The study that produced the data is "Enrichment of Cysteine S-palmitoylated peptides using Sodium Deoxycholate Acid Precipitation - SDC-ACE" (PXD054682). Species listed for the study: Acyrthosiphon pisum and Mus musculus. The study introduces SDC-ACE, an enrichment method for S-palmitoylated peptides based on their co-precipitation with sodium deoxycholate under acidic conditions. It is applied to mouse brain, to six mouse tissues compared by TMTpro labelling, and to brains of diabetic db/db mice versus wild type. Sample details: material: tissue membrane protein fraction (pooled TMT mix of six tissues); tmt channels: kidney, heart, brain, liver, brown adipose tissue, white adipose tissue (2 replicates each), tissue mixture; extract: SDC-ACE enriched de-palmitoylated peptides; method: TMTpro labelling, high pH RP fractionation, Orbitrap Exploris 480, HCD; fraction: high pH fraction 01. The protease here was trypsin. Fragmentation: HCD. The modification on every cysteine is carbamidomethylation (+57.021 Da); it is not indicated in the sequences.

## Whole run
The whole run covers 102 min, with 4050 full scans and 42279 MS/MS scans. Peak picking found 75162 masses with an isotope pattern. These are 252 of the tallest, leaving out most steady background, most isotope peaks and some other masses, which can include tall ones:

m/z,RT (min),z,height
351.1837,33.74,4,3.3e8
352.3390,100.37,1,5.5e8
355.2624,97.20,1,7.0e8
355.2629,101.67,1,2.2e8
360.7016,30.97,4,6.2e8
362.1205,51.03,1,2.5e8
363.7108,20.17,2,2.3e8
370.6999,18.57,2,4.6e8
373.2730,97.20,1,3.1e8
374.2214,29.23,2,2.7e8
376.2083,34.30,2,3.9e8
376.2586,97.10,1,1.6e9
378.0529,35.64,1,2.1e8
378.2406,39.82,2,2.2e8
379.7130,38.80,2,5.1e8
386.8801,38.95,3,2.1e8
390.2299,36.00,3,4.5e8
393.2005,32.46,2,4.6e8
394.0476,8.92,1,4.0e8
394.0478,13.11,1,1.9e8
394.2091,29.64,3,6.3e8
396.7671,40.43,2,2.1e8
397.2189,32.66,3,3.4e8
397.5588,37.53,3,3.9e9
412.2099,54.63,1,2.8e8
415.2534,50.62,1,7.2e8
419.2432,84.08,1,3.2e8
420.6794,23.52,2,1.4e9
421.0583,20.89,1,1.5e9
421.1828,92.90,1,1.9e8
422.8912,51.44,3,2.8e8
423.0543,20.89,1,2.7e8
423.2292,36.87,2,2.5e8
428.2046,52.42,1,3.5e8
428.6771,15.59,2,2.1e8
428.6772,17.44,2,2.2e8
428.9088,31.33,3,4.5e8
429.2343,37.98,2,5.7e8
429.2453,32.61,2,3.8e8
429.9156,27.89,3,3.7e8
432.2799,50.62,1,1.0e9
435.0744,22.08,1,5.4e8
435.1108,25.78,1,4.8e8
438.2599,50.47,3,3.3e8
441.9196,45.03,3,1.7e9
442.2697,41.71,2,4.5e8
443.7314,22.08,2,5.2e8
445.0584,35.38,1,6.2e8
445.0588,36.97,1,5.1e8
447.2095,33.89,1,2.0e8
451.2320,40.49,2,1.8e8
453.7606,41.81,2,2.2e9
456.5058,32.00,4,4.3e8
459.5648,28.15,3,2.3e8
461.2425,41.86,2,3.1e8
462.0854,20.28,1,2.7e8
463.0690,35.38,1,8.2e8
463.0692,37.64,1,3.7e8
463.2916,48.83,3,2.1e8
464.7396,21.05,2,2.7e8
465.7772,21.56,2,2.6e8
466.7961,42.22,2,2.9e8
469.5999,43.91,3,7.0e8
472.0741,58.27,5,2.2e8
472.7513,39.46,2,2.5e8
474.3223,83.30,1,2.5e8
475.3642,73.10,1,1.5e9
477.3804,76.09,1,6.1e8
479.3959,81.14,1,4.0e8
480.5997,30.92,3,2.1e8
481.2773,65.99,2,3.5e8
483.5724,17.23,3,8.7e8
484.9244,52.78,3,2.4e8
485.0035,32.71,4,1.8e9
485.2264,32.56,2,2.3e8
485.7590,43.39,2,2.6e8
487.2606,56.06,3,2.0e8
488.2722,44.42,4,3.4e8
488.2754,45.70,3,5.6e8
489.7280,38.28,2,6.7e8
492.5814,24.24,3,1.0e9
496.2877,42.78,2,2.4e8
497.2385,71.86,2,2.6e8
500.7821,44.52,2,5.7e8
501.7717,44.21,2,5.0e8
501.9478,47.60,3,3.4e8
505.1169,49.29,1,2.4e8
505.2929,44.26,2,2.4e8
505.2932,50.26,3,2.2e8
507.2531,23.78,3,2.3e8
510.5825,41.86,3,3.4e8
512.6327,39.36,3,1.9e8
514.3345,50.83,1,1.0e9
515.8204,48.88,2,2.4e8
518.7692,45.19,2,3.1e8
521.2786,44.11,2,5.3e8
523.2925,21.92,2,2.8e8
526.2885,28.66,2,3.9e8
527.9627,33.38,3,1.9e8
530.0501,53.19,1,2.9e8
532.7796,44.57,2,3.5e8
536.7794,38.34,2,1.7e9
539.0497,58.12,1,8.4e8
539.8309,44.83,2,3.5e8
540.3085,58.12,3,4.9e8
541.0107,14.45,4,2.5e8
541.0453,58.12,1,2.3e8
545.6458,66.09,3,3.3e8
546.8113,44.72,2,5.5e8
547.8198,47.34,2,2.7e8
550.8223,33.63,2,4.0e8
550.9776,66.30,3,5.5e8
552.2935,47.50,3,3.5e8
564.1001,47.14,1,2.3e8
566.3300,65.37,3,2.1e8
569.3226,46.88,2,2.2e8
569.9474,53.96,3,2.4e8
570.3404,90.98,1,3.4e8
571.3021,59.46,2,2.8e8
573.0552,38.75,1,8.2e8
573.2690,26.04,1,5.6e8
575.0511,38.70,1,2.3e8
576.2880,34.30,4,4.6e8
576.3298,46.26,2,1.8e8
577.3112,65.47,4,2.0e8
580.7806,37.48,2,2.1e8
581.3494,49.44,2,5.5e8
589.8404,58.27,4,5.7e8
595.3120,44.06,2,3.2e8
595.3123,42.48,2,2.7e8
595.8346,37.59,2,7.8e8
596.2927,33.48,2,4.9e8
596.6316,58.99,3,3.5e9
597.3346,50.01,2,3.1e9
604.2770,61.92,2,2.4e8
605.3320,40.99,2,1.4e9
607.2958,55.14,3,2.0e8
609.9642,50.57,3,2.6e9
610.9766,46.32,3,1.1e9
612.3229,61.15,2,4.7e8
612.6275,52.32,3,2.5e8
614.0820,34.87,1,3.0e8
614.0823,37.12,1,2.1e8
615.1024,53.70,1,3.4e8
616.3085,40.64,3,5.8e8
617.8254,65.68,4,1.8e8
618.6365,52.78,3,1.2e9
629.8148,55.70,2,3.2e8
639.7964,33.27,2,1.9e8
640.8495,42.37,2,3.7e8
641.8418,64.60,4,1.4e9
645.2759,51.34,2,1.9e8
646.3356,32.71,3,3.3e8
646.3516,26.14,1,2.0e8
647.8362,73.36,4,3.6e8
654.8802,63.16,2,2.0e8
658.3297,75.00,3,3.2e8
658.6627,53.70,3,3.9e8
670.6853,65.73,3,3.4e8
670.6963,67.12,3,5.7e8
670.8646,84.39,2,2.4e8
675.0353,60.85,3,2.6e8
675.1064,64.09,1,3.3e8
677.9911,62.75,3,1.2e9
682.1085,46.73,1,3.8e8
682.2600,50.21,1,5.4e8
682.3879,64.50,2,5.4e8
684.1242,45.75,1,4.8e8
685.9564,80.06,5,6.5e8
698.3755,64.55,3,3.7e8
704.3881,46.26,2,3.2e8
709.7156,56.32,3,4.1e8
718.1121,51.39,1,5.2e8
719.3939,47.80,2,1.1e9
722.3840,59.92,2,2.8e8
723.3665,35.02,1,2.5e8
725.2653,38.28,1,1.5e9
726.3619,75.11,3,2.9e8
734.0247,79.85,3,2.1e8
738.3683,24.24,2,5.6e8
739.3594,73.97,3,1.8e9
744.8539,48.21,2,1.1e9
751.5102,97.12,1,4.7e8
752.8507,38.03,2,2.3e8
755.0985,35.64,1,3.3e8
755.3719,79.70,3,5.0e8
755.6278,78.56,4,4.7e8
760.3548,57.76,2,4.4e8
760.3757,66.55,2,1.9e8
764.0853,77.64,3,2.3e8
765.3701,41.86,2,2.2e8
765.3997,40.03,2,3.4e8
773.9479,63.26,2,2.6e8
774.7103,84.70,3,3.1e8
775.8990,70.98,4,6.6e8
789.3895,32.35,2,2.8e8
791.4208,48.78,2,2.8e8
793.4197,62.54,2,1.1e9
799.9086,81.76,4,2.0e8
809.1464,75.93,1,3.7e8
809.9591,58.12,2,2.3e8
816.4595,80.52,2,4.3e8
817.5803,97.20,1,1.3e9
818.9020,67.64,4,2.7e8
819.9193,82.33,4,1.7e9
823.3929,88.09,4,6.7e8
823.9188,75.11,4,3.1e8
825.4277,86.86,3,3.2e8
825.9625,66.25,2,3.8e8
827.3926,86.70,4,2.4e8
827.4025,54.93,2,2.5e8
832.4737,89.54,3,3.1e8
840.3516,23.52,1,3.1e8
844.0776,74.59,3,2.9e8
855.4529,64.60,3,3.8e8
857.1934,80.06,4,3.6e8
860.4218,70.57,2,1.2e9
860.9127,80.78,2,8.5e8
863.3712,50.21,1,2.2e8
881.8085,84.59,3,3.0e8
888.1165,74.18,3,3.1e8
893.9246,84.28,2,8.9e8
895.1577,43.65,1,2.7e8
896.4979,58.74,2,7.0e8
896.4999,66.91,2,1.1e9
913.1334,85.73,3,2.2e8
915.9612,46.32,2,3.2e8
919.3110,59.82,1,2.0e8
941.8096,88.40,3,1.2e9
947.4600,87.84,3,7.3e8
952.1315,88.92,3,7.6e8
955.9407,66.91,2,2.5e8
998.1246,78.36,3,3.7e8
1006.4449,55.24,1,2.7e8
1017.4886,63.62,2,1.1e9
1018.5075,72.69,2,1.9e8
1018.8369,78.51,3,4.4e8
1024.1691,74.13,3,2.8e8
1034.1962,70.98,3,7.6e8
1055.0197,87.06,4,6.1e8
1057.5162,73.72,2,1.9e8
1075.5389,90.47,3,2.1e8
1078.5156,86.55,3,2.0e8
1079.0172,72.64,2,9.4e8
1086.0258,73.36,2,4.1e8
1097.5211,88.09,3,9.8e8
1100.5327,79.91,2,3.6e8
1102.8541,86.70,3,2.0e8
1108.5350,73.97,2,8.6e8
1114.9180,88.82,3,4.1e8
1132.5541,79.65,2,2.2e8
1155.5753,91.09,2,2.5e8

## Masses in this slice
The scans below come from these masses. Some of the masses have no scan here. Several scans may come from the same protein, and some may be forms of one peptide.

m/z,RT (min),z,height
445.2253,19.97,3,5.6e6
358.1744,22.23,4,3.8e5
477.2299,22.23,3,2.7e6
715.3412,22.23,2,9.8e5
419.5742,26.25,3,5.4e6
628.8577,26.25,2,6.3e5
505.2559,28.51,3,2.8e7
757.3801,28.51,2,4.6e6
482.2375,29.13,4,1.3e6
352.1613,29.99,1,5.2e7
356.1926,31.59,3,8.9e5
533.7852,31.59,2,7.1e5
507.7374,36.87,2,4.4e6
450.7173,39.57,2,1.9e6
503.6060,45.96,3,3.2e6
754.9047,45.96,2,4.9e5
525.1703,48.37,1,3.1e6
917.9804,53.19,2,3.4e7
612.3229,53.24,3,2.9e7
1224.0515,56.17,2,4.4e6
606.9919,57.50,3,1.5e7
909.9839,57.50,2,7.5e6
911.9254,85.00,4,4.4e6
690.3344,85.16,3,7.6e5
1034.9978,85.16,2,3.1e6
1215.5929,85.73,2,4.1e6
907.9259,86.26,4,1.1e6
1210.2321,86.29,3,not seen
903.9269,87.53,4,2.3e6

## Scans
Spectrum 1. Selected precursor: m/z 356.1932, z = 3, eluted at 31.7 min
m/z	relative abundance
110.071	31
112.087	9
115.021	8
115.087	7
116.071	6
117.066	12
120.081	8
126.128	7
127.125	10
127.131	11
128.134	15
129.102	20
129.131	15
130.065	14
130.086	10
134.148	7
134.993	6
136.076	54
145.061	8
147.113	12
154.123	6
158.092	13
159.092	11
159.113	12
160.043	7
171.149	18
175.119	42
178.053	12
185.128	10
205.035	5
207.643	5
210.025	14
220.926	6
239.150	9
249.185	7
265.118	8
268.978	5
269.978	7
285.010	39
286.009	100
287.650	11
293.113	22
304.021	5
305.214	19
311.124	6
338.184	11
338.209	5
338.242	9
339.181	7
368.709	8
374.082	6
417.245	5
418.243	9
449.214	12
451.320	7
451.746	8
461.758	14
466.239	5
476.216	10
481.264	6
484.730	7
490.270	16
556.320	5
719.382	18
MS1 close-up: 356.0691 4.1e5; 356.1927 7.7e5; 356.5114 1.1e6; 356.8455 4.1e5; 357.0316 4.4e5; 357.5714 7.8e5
Putative peptide: SGSVYRLER (prob. 0.99)
Assignments:
  136.076 immonium Y
  175.119 y1
  719.382 y5-NH3
  490.270 y8²⁺
  461.758 y7²⁺
  158.092 y1-NH3
  117.066 a2
  476.216 b5-H2O
  112.087 immonium R-NH3
  418.243 y6²⁺
  145.061 b2
  368.709 y5²⁺
  481.264 y8-H2O²⁺
  556.320 y4-NH3
  417.245 y3

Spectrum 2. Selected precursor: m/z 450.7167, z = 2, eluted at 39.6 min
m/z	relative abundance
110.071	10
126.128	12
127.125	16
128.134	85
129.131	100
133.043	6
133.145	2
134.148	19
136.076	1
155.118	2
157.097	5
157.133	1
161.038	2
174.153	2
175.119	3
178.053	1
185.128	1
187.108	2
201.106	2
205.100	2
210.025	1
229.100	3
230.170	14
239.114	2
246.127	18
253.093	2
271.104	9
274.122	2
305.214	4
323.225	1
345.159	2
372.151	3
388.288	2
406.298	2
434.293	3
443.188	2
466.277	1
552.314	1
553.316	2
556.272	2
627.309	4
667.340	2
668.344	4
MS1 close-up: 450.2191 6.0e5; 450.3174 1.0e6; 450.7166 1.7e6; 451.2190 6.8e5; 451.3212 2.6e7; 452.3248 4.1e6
Putative peptide: CLALATHD (prob. 0.90)
Assignments:
  246.127 a2
  110.071 immonium H
  271.104 y2
  133.043 a1
  627.309 y6
  372.151 y3
  443.188 y4
  345.159 b3
  274.122 b2
  556.272 y5
  253.093 y2-H2O

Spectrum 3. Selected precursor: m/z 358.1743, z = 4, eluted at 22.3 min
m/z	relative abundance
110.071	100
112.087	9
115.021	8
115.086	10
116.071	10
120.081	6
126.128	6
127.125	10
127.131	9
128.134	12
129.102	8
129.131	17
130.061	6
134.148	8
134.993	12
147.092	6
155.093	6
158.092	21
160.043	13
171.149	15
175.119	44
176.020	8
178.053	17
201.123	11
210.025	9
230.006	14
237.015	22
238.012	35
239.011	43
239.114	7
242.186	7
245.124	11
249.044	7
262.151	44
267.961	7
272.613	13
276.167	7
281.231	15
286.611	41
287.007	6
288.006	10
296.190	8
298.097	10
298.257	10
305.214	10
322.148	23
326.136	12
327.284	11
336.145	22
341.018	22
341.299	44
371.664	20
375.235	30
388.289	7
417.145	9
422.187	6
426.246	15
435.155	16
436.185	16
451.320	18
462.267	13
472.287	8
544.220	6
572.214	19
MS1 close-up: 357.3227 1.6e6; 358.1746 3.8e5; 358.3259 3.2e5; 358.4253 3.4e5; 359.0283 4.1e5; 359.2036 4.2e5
Putative peptide: HCHHVAEPSLSR (prob. 0.99)
Assignments:
  110.071 immonium H
  175.119 y1
  262.151 y2
  286.611 b4²⁺
  375.235 y3
  336.145 b5²⁺
  158.092 y1-NH3
  371.664 b6²⁺
  572.214 b4
  436.185 b7²⁺
  435.155 b3
  462.267 y4
  201.123 int SL
  245.124 y2-NH3
  298.097 b2
  112.087 immonium R-NH3
  417.145 b3-H2O
  544.220 a4

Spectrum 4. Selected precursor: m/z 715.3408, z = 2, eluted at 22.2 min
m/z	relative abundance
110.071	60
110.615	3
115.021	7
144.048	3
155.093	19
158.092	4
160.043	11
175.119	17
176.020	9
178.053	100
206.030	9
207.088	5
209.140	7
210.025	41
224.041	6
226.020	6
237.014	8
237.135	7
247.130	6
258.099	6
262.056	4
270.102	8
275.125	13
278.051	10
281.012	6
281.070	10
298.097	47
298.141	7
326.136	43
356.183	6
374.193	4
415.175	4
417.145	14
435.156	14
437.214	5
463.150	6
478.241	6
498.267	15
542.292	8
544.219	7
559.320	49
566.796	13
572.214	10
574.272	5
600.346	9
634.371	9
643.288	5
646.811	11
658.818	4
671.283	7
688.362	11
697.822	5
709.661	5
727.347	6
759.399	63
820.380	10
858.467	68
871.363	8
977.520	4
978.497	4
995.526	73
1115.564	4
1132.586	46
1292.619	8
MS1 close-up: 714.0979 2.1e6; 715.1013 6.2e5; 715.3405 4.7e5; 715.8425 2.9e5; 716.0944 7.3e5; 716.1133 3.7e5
Same neutral mass as scan 3, at another charge and at about the same time. Recurring here: scan 3's b2, b3, b4 and y1.
Putative peptide: HCHHVAEPSLSR (prob. 0.99)
Assignments:
  995.526 y9
  858.467 y8
  759.399 y7
  110.071 immonium H
  559.320 y5
  298.097 b2
  1132.586 y10
  175.119 y1
  498.267 y9²⁺
  435.156 b3
  417.145 b3-H2O
  275.125 int HH
  566.796 y10²⁺
  646.811 y11²⁺
  688.362 y6
  572.214 b4
  542.292 y5-NH3
  1292.619 y11
  270.102 a2
  871.363 b7
  209.140 int HV-CO
  671.283 b5
  298.141 int AEP
  544.219 a4
  237.135 int HV
  247.130 int HH-CO
  437.214 int HVAE
  643.288 a5
  374.193 int HHV
  978.497 y9-NH3
  977.520 y9-H2O
  158.092 y1-NH3
  1115.564 y10-NH3

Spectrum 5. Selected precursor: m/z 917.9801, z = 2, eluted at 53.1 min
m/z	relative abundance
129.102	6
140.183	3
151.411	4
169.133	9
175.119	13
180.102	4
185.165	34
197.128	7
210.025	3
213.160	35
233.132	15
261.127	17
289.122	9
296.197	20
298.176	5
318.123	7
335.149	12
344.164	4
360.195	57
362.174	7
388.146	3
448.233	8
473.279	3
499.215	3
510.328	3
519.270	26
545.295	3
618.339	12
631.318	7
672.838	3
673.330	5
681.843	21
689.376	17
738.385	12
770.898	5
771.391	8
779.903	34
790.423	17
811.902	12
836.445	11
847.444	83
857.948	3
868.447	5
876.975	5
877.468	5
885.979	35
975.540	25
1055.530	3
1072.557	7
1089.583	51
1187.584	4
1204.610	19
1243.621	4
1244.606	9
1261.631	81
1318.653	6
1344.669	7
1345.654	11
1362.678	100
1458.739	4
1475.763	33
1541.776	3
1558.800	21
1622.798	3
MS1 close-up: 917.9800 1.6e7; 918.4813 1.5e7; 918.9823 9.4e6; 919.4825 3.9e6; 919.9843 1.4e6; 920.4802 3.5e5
Putative peptide: VIM[Oxidation]ITGDNKGTAVAICR (prob. 0.99)
Assignments:
  1362.678 y13
  847.444 y8
  1261.631 y12
  360.195 b3
  1089.583 y10
  885.979 p-CH4SO²⁺
  213.160 b2
  779.903 y15-CH4SO²⁺
  185.165 a2
  1475.763 y14
  519.270 y4
  975.540 y9
  681.843 y13²⁺
  1558.800 y15-CH4SO
  296.197 b3-CH4SO
  1204.610 y11
  790.423 y7
  689.376 y6
  261.127 int IM[Oxidation]
  233.132 int IM[Oxidation]-CO
  175.119 y1
  335.149 y2
  738.385 y14²⁺
  618.339 y5
  811.902 y15²⁺
  1345.654 y13-NH3
  836.445 y16-CH4SO²⁺
  1244.606 y12-NH3
  448.233 y3
  362.174 int M[Oxidation]IT
  1344.669 y13-H2O
  318.123 y2-NH3
  1072.557 y10-NH3
  631.318 y12²⁺
  673.330 y13-NH3²⁺
  868.447 y16²⁺
  1243.621 y12-H2O
  1458.739 y14-NH3
  344.164 int M[Oxidation]IT-H2O
  1187.584 y11-NH3
  545.295 y10²⁺
  510.328 b5-CH4SO
  672.838 y13-H2O²⁺
  473.279 b4
  1622.798 y15
  388.146 int TGDN

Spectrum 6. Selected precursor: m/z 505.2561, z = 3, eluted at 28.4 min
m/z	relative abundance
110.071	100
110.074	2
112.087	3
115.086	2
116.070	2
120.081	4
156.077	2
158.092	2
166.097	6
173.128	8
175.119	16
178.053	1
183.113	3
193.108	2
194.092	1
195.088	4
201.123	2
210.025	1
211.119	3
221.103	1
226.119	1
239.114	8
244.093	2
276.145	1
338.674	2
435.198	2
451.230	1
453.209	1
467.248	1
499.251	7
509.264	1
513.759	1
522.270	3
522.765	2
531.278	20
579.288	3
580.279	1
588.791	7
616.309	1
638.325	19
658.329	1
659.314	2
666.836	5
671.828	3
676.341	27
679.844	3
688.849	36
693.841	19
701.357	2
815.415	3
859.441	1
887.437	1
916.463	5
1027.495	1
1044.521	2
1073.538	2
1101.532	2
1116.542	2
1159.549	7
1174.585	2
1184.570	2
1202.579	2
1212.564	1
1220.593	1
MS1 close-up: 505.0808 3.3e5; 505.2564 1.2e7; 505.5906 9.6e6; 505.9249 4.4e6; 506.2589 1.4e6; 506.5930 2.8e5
Putative peptide: HTVDQTRPGAFER (prob. 0.99)
Assignments:
  110.071 immonium H
  688.849 y12²⁺
  676.341 y6
  531.278 y9²⁺
  638.325 y11²⁺
  175.119 y1
  173.128 int TV-CO
  239.114 b2
  499.251 p-H2O³⁺
  588.791 y10²⁺
  1159.549 y10-NH3
  916.463 y8-NH3
  120.081 immonium F
  112.087 immonium R-NH3
  211.119 a2
  679.844 y12-H2O²⁺
  815.415 y7-NH3
  579.288 y5
  183.113 int TV-H2O
  522.270 y4
  158.092 y1-NH3
  522.765 y9-NH3²⁺
  1044.521 y9-NH3
  659.314 y6-NH3
  201.123 int TV
  244.093 int DQ
  338.674 y6²⁺
  435.198 b4-H2O
  226.119 y3²⁺
  453.209 b4
  467.248 y8²⁺
  580.279 y10-NH3²⁺
  221.103 b2-H2O
  658.329 y6-H2O
  451.230 y3

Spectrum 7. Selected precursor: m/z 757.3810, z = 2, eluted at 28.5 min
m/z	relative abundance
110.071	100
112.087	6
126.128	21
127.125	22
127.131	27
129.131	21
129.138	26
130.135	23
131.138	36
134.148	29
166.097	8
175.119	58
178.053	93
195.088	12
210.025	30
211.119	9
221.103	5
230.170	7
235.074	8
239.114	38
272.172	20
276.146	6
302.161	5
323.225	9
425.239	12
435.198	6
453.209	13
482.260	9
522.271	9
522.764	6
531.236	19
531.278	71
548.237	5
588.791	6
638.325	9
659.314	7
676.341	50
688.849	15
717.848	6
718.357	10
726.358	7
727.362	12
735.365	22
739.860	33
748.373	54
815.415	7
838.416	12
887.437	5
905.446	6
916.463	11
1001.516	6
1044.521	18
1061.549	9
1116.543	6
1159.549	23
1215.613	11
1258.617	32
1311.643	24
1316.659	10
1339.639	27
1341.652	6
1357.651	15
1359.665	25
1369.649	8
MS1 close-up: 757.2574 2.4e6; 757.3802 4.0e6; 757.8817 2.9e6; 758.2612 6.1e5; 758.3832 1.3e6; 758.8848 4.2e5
The same neutral mass as scan 6, at another charge and at about the same time. Shared peaks include that scan's b4, y1, y4, y6, y9²⁺, y10²⁺, y11²⁺ and y12²⁺.
Putative peptide: HTVDQTRPGAFER (prob. 0.99)
Assignments:
  110.071 immonium H
  531.278 y9²⁺
  175.119 y1
  748.373 p-H2O²⁺
  676.341 y6
  239.114 b2
  1258.617 y11-NH3
  1339.639 b12
  1359.665 y12-NH3
  1311.643 a12
  1159.549 y10-NH3
  1044.521 y9-NH3
  688.849 y12²⁺
  453.209 b4
  838.416 b7
  916.463 y8-NH3
  211.119 a2
  638.325 y11²⁺
  522.271 y4
  1061.549 y9
  659.314 y6-NH3
  815.415 y7-NH3
  112.087 immonium R-NH3
  588.791 y10²⁺
  522.764 y9-NH3²⁺
  435.198 b4-H2O
  221.103 b2-H2O

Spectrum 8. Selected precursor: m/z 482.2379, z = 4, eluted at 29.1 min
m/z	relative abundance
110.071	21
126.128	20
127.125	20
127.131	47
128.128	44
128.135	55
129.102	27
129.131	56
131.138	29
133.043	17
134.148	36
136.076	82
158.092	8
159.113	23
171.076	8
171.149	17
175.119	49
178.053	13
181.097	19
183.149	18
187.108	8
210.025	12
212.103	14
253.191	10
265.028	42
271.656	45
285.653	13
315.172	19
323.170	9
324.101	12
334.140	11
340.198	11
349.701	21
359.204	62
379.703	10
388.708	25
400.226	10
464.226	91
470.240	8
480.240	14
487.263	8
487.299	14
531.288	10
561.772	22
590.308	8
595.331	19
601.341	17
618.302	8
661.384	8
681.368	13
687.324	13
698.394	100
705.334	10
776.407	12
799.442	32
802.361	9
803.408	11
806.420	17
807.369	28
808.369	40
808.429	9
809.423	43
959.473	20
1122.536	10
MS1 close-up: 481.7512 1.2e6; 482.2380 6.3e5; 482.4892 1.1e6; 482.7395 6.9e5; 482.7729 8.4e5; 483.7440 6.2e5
Putative peptide: DRKSMSVYCTPNKPSR (prob. 0.99)
Assignments:
  698.394 y6
  136.076 immonium Y
  359.204 y3
  175.119 y1
  799.442 y7
  561.772 y9²⁺
  349.701 y6²⁺
  959.473 y8
  133.043 immonium C(cam)
  601.341 y5
  480.240 y8²⁺
  487.299 y4
  687.324 b6-H2O
  681.368 y6-NH3
  340.198 int PNK
  705.334 b6
  1122.536 y9
  400.226 b3
  618.302 b5
  470.240 b4-NH3
  158.092 y1-NH3
  487.263 b4
  590.308 a5

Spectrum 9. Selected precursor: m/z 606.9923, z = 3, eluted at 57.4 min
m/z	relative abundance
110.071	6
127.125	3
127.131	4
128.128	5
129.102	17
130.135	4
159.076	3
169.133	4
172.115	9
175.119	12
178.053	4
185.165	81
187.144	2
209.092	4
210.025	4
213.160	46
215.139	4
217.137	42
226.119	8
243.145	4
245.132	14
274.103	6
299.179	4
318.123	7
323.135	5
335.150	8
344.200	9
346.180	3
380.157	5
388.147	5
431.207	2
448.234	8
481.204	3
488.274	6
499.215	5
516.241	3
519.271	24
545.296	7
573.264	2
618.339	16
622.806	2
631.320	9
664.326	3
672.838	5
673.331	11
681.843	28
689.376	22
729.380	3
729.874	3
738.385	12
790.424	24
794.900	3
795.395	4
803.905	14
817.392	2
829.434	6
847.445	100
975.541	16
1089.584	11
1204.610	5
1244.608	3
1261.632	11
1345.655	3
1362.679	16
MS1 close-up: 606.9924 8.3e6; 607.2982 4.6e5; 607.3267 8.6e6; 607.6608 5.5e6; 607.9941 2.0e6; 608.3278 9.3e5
Compared with scan 5, this peptide measures about 15.99 Da lighter. Recurring here: that scan's y10, y10²⁺, y11, y12, y12²⁺, y13, y13²⁺ and y14²⁺. Moved by the same mass, divided by the ion's charge: that scan's b3 to 344.200, y15²⁺ to 803.905.
Putative peptide: VIMITGDNKGTAVAICR (prob. 0.99)
Assignments:
  847.445 y8
  185.165 a2
  213.160 b2
  217.137 int IM-CO
  681.843 y13²⁺
  519.271 y4
  790.424 y7
  689.376 y6
  975.541 y9
  618.339 y5
  1362.679 y13
  803.905 y15²⁺
  245.132 int IM
  738.385 y14²⁺
  175.119 y1
  1261.632 y12
  673.331 y13-NH3²⁺
  1089.584 y10
  344.200 b3
  631.320 y12²⁺
  335.150 y2
  448.234 y3
  318.123 y2-NH3
  545.296 y10²⁺
  274.103 int TGD
  488.274 y9²⁺
  829.434 y8-H2O
  672.838 y13-H2O²⁺
  1204.610 y11
  388.147 int TGDN
  243.145 int NK
  215.139 int IT
  795.395 y15-NH3²⁺
  1345.655 y13-NH3
  159.076 int TG
  346.180 int MIT
  729.874 y14-NH3²⁺
  729.380 y14-H2O²⁺
  1244.608 y12-NH3
  794.900 y15-H2O²⁺
  622.806 y12-NH3²⁺
  187.144 int IT-CO
  431.207 y3-NH3

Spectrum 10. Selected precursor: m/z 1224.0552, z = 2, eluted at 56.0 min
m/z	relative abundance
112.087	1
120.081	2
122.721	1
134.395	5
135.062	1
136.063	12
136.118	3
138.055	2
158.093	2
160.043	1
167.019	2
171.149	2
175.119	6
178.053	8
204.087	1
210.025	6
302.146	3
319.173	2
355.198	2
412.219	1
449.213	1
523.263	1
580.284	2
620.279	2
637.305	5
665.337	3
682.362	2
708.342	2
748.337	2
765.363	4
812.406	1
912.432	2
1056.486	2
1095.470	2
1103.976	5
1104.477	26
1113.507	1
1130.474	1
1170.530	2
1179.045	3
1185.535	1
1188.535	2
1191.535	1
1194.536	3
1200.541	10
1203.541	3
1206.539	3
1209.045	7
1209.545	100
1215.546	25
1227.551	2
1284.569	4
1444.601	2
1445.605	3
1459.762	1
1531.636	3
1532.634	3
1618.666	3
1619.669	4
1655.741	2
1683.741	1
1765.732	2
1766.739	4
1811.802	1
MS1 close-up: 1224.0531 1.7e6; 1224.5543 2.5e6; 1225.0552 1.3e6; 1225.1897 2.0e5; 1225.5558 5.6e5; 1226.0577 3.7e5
Putative peptide: unidentified

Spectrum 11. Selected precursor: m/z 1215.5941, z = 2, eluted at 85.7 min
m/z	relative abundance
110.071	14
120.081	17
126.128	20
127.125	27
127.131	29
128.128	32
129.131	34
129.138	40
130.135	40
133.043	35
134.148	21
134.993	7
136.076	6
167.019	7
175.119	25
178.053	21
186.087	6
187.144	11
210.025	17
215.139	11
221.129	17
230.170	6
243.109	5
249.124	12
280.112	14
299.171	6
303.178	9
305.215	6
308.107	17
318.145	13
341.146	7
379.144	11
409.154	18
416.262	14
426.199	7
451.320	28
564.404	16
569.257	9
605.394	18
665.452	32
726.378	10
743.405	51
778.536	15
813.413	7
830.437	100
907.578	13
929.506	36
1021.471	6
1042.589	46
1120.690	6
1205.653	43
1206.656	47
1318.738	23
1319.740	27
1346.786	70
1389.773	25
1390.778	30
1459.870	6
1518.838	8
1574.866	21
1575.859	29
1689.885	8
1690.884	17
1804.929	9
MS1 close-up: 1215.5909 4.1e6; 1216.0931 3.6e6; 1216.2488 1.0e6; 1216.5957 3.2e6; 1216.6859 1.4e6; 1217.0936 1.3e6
Putative peptide: TFCFANN[Deamidated]GQALYLVSPTEIQR (prob. 0.75); or TFCFANNGQ[Deamidated]ALYLVSPTEIQR (prob. 0.20)
Same sequence; the site is what is uncertain.
Assignments, taking the likeliest candidate:
  830.437 y7
  743.405 y6
  1206.656 y10+i
  1042.589 y9
  1205.653 y10
  929.506 y8
  133.043 immonium C(cam)
  1390.778 y12+i
  1575.859 y14+i
  1319.740 y11+i
  1389.773 y12
  175.119 y1
  1318.738 y11
  1574.866 y14
  409.154 b3
  221.129 a2
  120.081 immonium F
  416.262 y3
  249.124 b2
  379.144 int CFA
  726.378 y6-NH3
  303.178 y2
  1689.885 y15
  813.413 y7-NH3
  136.076 immonium Y

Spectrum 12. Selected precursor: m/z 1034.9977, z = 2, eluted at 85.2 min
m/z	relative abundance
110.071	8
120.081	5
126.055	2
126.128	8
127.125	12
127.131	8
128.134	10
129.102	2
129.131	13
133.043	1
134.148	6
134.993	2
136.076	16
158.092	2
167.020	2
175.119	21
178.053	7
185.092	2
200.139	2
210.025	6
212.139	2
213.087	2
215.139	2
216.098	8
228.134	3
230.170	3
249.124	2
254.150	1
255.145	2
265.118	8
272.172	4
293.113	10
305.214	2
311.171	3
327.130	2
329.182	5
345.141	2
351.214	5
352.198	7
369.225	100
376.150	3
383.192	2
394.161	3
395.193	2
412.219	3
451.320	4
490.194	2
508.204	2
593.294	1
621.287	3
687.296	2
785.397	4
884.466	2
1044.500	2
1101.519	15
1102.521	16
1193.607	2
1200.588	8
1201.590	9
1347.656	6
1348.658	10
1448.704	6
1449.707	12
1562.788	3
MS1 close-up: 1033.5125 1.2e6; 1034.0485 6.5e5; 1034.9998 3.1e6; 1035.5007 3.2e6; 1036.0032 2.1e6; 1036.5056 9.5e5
Putative peptide: YETNLTFVGCVGMLDPPR (prob. 0.99)
Assignments:
  369.225 y3
  175.119 y1
  1102.521 y10+i
  136.076 immonium Y
  1101.519 y10
  293.113 b2
  1348.658 y12+i
  1201.590 y11+i
  265.118 a2
  1200.588 y11
  216.098 int TN
  352.198 y3-NH3
  1347.656 y12
  1448.704 y13
  120.081 immonium F
  329.182 int TNL
  351.214 y3-H2O
  785.397 y7
  272.172 y2
  311.171 int TNL-H2O
  228.134 int NL
  394.161 b3
  376.150 b3-H2O
  621.287 b5
  255.145 y2-NH3
  1044.500 y9
  884.466 y8
  213.087 int DP
  490.194 b4-H2O
  345.141 int ETN
  200.139 int NL-CO
  327.130 int ETN-H2O
  158.092 y1-NH3
  508.204 b4
  185.092 int DP-CO
  249.124 int TF
  215.139 int LT
  593.294 a5
  133.043 immonium C(cam)

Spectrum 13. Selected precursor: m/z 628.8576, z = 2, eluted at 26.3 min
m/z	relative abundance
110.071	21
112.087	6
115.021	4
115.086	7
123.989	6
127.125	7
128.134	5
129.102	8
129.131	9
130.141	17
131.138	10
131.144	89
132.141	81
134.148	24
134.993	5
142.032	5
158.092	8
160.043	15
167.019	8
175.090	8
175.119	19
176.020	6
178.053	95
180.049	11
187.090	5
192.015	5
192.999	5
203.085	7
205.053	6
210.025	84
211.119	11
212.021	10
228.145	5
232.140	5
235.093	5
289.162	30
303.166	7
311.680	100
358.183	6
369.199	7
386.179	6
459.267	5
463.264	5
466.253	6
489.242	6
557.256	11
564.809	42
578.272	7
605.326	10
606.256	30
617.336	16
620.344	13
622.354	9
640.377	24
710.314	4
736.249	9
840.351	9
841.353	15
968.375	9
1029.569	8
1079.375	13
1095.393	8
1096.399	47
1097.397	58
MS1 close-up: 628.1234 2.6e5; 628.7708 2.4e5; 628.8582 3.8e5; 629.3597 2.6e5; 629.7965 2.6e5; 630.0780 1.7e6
Putative peptide: ARLALDERGQK (prob. 0.90)
Assignments:
  640.377 b6
  617.336 y5
  620.344 p-NH3²⁺
  211.119 b2-NH3
  1029.569 y9
  129.102 y1-H2O
  112.087 immonium R-NH3
  463.264 b8²⁺
  228.145 b2

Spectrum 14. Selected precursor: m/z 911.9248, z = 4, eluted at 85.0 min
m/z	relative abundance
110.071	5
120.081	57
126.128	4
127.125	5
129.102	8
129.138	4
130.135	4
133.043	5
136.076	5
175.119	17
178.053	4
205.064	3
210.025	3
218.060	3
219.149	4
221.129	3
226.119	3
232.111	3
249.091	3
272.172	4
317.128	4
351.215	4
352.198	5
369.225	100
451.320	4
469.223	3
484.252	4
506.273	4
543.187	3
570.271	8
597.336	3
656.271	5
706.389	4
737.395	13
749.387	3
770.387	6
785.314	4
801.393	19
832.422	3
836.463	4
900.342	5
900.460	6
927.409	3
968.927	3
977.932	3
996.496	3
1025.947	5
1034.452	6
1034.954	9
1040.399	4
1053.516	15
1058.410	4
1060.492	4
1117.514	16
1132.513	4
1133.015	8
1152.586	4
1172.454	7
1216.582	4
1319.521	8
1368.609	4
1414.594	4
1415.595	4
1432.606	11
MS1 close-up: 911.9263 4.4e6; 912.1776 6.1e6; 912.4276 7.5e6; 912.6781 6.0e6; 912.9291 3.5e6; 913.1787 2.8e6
Relative to scan 12, this peptide measures about 1575.69 Da heavier. Shared peaks include scan 12's y1, y2 and y3.
Putative peptide: EEM[Oxidation]HLEDSANFIKYETNLTFVGCVGM[Oxidation]LDPPR (prob. 0.99)
Assignments:
  369.225 y3
  120.081 immonium F
  801.393 y7
  175.119 y1
  1117.514 y10
  1053.516 y10-CH4SO
  737.395 y7-CH4SO
  1432.606 b12
  1034.954 b17²⁺+i
  1133.015 b19-NH3²⁺
  1319.521 b11
  1172.454 b10
  900.460 y8
  1034.452 b17²⁺
  656.271 b5
  133.043 immonium C(cam)
  110.071 immonium H
  136.076 immonium Y
  352.198 y3-NH3
  1025.947 b17-NH3²⁺
  900.342 b7
  1216.582 y11
  836.463 y8-CH4SO
  1132.513 b19-H2O²⁺
  484.252 y4
  1058.410 b9
  1415.595 b12-H2O+i
  785.314 b6
  272.172 y2
  1414.594 b12-H2O
  317.128 int VGC
  1060.492 y9
  1152.586 y11-CH4SO
  1040.399 b9-H2O
  351.215 y3-H2O
  1368.609 b12-CH4SO
  996.496 y9-CH4SO
  205.064 int GM[Oxidation]
  218.060 int GC
  597.336 y5
  543.187 b4

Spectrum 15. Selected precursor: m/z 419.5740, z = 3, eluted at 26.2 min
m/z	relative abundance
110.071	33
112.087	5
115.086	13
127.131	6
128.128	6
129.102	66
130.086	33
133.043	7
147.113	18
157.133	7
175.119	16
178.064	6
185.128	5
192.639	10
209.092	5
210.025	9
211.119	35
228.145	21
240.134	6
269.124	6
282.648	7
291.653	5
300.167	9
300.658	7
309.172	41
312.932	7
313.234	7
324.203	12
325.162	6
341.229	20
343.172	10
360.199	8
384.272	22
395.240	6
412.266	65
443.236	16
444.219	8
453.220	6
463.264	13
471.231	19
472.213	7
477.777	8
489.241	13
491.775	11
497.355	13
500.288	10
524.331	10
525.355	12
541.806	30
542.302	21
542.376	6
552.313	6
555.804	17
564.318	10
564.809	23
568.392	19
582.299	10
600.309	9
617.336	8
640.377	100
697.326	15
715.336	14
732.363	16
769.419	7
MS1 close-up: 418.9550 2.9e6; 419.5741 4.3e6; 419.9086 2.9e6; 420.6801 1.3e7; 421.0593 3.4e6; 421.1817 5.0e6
The same neutral mass as scan 13, at another charge and at about the same time. The peaks in common include scan 13's b2, b6, b8²⁺ and y5.
Putative peptide: ARLALDERGQK (prob. 0.99)
Assignments:
  640.377 b6
  129.102 y1-H2O
  412.266 b4
  309.172 y5²⁺
  211.119 b2-NH3
  130.086 y1-NH3
  384.272 a4
  228.145 b2
  341.229 b3
  471.231 int ERGQ
  147.113 y1
  555.804 b10²⁺
  732.363 y6
  715.336 y6-NH3
  463.264 b8²⁺
  497.355 a5
  525.355 b5
  324.203 b3-NH3
  491.775 b9²⁺
  343.172 int ERG
  300.167 y5-H2O²⁺
  600.309 y5-NH3
  617.336 y5
  769.419 b7
  157.133 int LA-CO
  300.658 y5-NH3²⁺
  313.234 a3
  325.162 int ERG-H2O
  395.240 b4-NH3
  185.128 int LA
  112.087 immonium R-NH3

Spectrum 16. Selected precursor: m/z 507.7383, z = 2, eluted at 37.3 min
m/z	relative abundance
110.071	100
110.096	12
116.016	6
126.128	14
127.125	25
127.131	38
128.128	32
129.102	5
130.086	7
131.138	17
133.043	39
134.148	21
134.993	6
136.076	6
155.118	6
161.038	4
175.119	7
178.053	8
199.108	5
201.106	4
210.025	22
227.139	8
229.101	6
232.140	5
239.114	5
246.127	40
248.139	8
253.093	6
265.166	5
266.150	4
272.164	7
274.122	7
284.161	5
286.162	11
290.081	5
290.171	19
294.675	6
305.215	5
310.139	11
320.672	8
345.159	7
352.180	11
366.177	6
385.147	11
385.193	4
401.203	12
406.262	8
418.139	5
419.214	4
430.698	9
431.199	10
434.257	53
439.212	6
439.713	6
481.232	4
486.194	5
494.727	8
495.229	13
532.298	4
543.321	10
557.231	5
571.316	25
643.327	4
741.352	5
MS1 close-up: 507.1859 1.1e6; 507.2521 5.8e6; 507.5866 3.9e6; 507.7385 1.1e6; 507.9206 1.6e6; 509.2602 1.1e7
Compared with scan 2, this peptide measures about 114.04 Da heavier. Shared peaks include scan 2's b2 and b3. Moved by the same mass: that scan's y2 to 385.147 (y3 here), y3 to 486.194 (y4 here), y4 to 557.231 (y5 here), y6 to 741.352 (y7 here).
Putative peptide: CLALATHDN (prob. 0.65)
Assignments:
  110.071 immonium H
  246.127 a2
  133.043 a1
  385.147 y3
  345.159 b3
  274.122 b2
  741.352 y7
  486.194 y4
  557.231 y5

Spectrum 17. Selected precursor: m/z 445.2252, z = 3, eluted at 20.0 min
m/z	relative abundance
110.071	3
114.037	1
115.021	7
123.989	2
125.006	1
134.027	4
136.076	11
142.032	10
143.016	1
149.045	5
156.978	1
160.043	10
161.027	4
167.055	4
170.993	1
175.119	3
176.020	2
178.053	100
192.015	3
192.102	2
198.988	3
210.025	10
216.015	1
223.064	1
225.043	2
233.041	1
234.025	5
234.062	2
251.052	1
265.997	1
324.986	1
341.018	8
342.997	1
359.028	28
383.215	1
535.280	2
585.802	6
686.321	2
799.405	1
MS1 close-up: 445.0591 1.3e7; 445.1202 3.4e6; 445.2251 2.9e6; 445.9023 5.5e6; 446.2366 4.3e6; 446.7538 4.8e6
Putative peptide: YTNRISSEAHR (prob. 0.90)
Assignments:
  136.076 immonium Y
  585.802 y10²⁺
  175.119 y1
  110.071 immonium H
  535.280 y9²⁺
  686.321 y6
  383.215 y3
  799.405 y7

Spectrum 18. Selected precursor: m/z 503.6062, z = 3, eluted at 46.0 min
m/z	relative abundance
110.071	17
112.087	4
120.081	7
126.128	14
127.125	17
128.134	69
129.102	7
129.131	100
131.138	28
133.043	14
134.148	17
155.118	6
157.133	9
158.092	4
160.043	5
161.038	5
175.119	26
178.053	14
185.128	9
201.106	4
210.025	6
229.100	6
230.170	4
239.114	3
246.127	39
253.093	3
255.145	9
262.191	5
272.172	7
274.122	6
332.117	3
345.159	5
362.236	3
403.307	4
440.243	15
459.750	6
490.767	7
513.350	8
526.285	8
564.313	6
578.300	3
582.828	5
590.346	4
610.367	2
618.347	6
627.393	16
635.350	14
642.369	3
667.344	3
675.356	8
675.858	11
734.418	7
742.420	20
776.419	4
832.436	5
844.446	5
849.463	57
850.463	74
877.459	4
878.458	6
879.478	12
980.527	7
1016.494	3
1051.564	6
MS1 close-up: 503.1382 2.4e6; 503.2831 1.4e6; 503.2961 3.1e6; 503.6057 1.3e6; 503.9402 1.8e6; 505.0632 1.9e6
Against scan 2, the neutral mass is about 608.38 Da heavier. Shared peaks include that scan's b2 and b3. Moved by the same mass: that scan's y2 to 879.478 (y7 here), y3 to 980.527 (y8 here), y4 to 1051.564 (y9 here).
Putative peptide: CLALATHDNPLKR (prob. 0.99)
Assignments:
  246.127 a2
  175.119 y1
  742.420 y6
  110.071 immonium H
  627.393 y5
  440.243 y7²⁺
  133.043 a1
  879.478 y7
  513.350 y4
  526.285 y9²⁺
  490.767 y8²⁺
  980.527 y8
  618.347 y11²⁺
  1051.564 y9
  274.122 b2
  345.159 b3
  582.828 y10²⁺
  158.092 y1-NH3
  112.087 immonium R-NH3
  610.367 y5-NH3

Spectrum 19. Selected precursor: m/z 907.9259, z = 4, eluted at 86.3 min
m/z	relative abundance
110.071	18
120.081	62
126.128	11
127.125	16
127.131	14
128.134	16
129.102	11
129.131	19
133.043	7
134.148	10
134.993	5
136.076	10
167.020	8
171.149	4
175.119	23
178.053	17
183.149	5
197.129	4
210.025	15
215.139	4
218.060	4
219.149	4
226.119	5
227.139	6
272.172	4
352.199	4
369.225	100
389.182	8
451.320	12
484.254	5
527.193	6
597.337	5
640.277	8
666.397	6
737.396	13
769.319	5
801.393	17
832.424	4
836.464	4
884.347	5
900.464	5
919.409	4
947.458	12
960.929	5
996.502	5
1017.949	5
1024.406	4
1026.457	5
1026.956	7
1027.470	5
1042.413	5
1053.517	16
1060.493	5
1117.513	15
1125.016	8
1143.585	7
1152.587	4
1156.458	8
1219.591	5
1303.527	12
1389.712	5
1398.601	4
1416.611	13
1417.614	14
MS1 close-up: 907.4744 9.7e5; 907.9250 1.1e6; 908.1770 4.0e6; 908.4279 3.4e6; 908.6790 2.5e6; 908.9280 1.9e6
Relative to scan 14, this peptide measures about 16.00 Da lighter. Recurring here: that scan's y2, y3, y4, y5, y7, y8, y9 and y10. Shifted by that mass: that scan's b4 to 527.193, b5 to 640.277, b6 to 769.319, b7 to 884.347, b9 to 1042.413.
Putative peptide: EEMHLEDSANFIKYETNLTFVGCVGM[Oxidation]LDPPR (prob. 0.99)
Assignments:
  369.225 y3
  120.081 immonium F
  175.119 y1
  110.071 immonium H
  801.393 y7
  1053.517 y10-CH4SO
  1117.513 y10
  1417.614 b12+i
  1416.611 b12
  737.396 y7-CH4SO
  1303.527 b11
  136.076 immonium Y
  1125.016 b19-NH3²⁺
  1156.458 b10
  640.277 b5
  133.043 immonium C(cam)
  1026.956 b17²⁺+i
  527.193 b4
  769.319 b6
  884.347 b7
  597.337 y5
  484.254 y4
  900.464 y8
  1017.949 b17-NH3²⁺
  960.929 b16-NH3²⁺
  1060.493 y9
  1042.413 b9
  1026.457 b17²⁺
  352.199 y3-NH3
  215.139 int LT
  272.172 y2
  1398.601 b12-H2O
  218.060 int GC
  1024.406 b9-H2O
  197.129 int LT-H2O
  836.464 y8-CH4SO
  1152.587 y11-CH4SO

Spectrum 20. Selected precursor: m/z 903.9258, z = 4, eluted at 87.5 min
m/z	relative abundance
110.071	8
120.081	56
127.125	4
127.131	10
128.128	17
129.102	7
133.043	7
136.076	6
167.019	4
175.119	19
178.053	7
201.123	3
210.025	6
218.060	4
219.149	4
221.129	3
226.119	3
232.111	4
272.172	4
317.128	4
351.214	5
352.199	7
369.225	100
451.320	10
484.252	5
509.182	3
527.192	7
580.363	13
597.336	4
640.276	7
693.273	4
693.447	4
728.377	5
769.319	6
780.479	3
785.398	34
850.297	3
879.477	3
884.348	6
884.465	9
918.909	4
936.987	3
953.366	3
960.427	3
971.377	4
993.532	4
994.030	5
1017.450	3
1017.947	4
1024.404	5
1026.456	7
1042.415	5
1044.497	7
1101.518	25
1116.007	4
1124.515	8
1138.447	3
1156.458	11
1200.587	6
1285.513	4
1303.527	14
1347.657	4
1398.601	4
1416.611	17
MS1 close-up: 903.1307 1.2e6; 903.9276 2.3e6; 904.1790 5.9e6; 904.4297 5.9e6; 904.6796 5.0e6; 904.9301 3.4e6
Relative to scan 19, the neutral mass is about 16.00 Da lighter. The peaks in common include scan 19's b11, b12, b17²⁺, y1, y2, y3, y4 and y5. Shifted by that mass: scan 19's y7 to 785.398, y8 to 884.465, y9 to 1044.497, y10 to 1101.518.
Putative peptide: EEMHLEDSANFIKYETNLTFVGCVGMLDPPR (prob. 0.99)
Assignments:
  369.225 y3
  120.081 immonium F
  785.398 y7
  1101.518 y10
  175.119 y1
  1416.611 b12
  1303.527 b11
  1156.458 b10
  884.465 y8
  110.071 immonium H
  1124.515 b19-H2O²⁺
  640.276 b5
  1026.456 b17²⁺
  1044.497 y9
  527.192 b4
  133.043 immonium C(cam)
  352.199 y3-NH3
  1200.587 y11
  884.348 b7
  136.076 immonium Y
  769.319 b6
  1042.415 b9
  484.252 y4
  351.214 y3-H2O
  728.377 y6
  1024.404 b9-H2O
  1017.947 b17-NH3²⁺
  1398.601 b12-H2O
  971.377 b8
  218.060 int GC
  597.336 y5
  1285.513 b11-H2O
  317.128 int VGC
  1347.657 y12
  918.909 b15²⁺
  272.172 y2
  1138.447 b10-H2O
  960.427 b16-H2O²⁺
  1017.450 b17-H2O²⁺
  953.366 b8-H2O
  509.182 b4-H2O

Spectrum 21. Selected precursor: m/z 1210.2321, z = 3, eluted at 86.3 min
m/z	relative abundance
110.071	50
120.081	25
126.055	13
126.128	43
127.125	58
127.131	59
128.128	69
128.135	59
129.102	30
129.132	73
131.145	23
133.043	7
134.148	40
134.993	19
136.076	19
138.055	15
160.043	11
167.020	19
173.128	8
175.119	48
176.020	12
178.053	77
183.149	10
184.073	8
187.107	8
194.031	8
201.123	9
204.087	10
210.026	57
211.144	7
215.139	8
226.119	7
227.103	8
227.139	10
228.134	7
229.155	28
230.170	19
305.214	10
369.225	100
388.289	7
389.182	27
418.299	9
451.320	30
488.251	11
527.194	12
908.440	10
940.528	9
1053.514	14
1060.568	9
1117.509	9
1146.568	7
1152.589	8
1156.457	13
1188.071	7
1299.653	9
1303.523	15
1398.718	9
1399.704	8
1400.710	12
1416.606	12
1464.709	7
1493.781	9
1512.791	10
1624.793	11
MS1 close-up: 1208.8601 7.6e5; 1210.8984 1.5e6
The same neutral mass as scan 19, at another charge and at about the same time. Shared peaks include scan 19's b4, b10, b11, b12, y1, y3 and y10.
Putative peptide: EEMHLEDSANFIKYETNLTFVGCVGM[Oxidation]LDPPR (prob. 0.90)
Assignments:
  369.225 y3
  110.071 immonium H
  175.119 y1
  120.081 immonium F
  136.076 immonium Y
  1303.523 b11
  1053.514 y10-CH4SO
  1156.457 b10
  527.194 b4
  1416.606 b12
  1299.653 y12-CH4SO
  1117.509 y10
  1152.589 y11-CH4SO
  1464.709 y13
  133.043 immonium C(cam)

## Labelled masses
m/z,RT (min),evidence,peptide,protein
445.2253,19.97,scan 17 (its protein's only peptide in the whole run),YTNRISSEAHR,Pepd (rests on one peptide)
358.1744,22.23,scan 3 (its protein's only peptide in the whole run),HCHHVAEPSLSR,Fbxl15 (rests on one peptide)
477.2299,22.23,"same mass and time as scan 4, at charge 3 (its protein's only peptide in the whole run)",HCHHVAEPSLSR,Fbxl15 (rests on one peptide)
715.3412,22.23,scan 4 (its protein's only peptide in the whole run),HCHHVAEPSLSR,Fbxl15 (rests on one peptide)
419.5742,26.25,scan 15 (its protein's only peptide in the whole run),ARLALDERGQK,Stxbp5 (rests on one peptide)
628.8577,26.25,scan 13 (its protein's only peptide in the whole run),ARLALDERGQK,Stxbp5 (rests on one peptide)
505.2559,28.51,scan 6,HTVDQTRPGAFER,Lrp1
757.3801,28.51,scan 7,HTVDQTRPGAFER,Lrp1
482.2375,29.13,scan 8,DRKSMSVYCTPNKPSR,Atp2a2
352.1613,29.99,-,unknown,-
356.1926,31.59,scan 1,SGSVYRLER,Lrp1
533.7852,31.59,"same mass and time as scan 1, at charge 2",SGSVYRLER,Lrp1
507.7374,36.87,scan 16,CLALATHDN (uncertain),"Atp2a2, if the peptide is right"
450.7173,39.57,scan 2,CLALATHD,Atp2a2
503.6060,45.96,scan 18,CLALATHDNPLKR,Atp2a2
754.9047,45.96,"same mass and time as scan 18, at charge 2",CLALATHDNPLKR,Atp2a2
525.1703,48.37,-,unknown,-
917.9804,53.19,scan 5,VIM[Oxidation]ITGDNKGTAVAICR,Atp2a2
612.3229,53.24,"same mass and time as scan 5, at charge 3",VIM[Oxidation]ITGDNKGTAVAICR,Atp2a2
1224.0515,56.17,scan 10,unknown,-
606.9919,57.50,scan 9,VIMITGDNKGTAVAICR,Atp2a2
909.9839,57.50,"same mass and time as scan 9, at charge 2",VIMITGDNKGTAVAICR,Atp2a2
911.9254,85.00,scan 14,EEM[Oxidation]HLEDSANFIKYETNLTFVGCVGM[Oxidation]LDPPR,Atp2a2
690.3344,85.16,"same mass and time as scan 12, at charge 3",YETNLTFVGCVGMLDPPR,Atp2a2
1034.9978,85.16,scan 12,YETNLTFVGCVGMLDPPR,Atp2a2
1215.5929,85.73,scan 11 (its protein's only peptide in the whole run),TFCFANN[Deamidated]GQALYLVSPTEIQR (site uncertain),Stxbp5 (rests on one peptide)
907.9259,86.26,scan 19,EEMHLEDSANFIKYETNLTFVGCVGM[Oxidation]LDPPR,Atp2a2
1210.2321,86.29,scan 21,EEMHLEDSANFIKYETNLTFVGCVGM[Oxidation]LDPPR,Atp2a2
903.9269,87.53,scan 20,EEMHLEDSANFIKYETNLTFVGCVGMLDPPR,Atp2a2

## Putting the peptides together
- Scans 1, 6 and 7: 2 peptides of Prolow-density lipoprotein receptor-related protein 1 (Lrp1, Q91ZX7). These scans cover residues 763-771 and 2311-2323 of its 4545 residues.
- Scans 2, 5, 8, 9, 12, 14, 18, 19, 20 and 21: 6 peptides of Sarcoplasmic/endoplasmic reticulum calcium ATPase 2 (Atp2a2, O55143). These scans cover residues 490-505, 560-603 and 620-636 of its 1044 residues. Scan 16 may belong here too.
- Scans 11, 13 and 15: 2 peptides of Syntaxin-binding protein 5 (Stxbp5, Q8K400). These scans cover residues 996-1016 and 1105-1115 of its 1152 residues.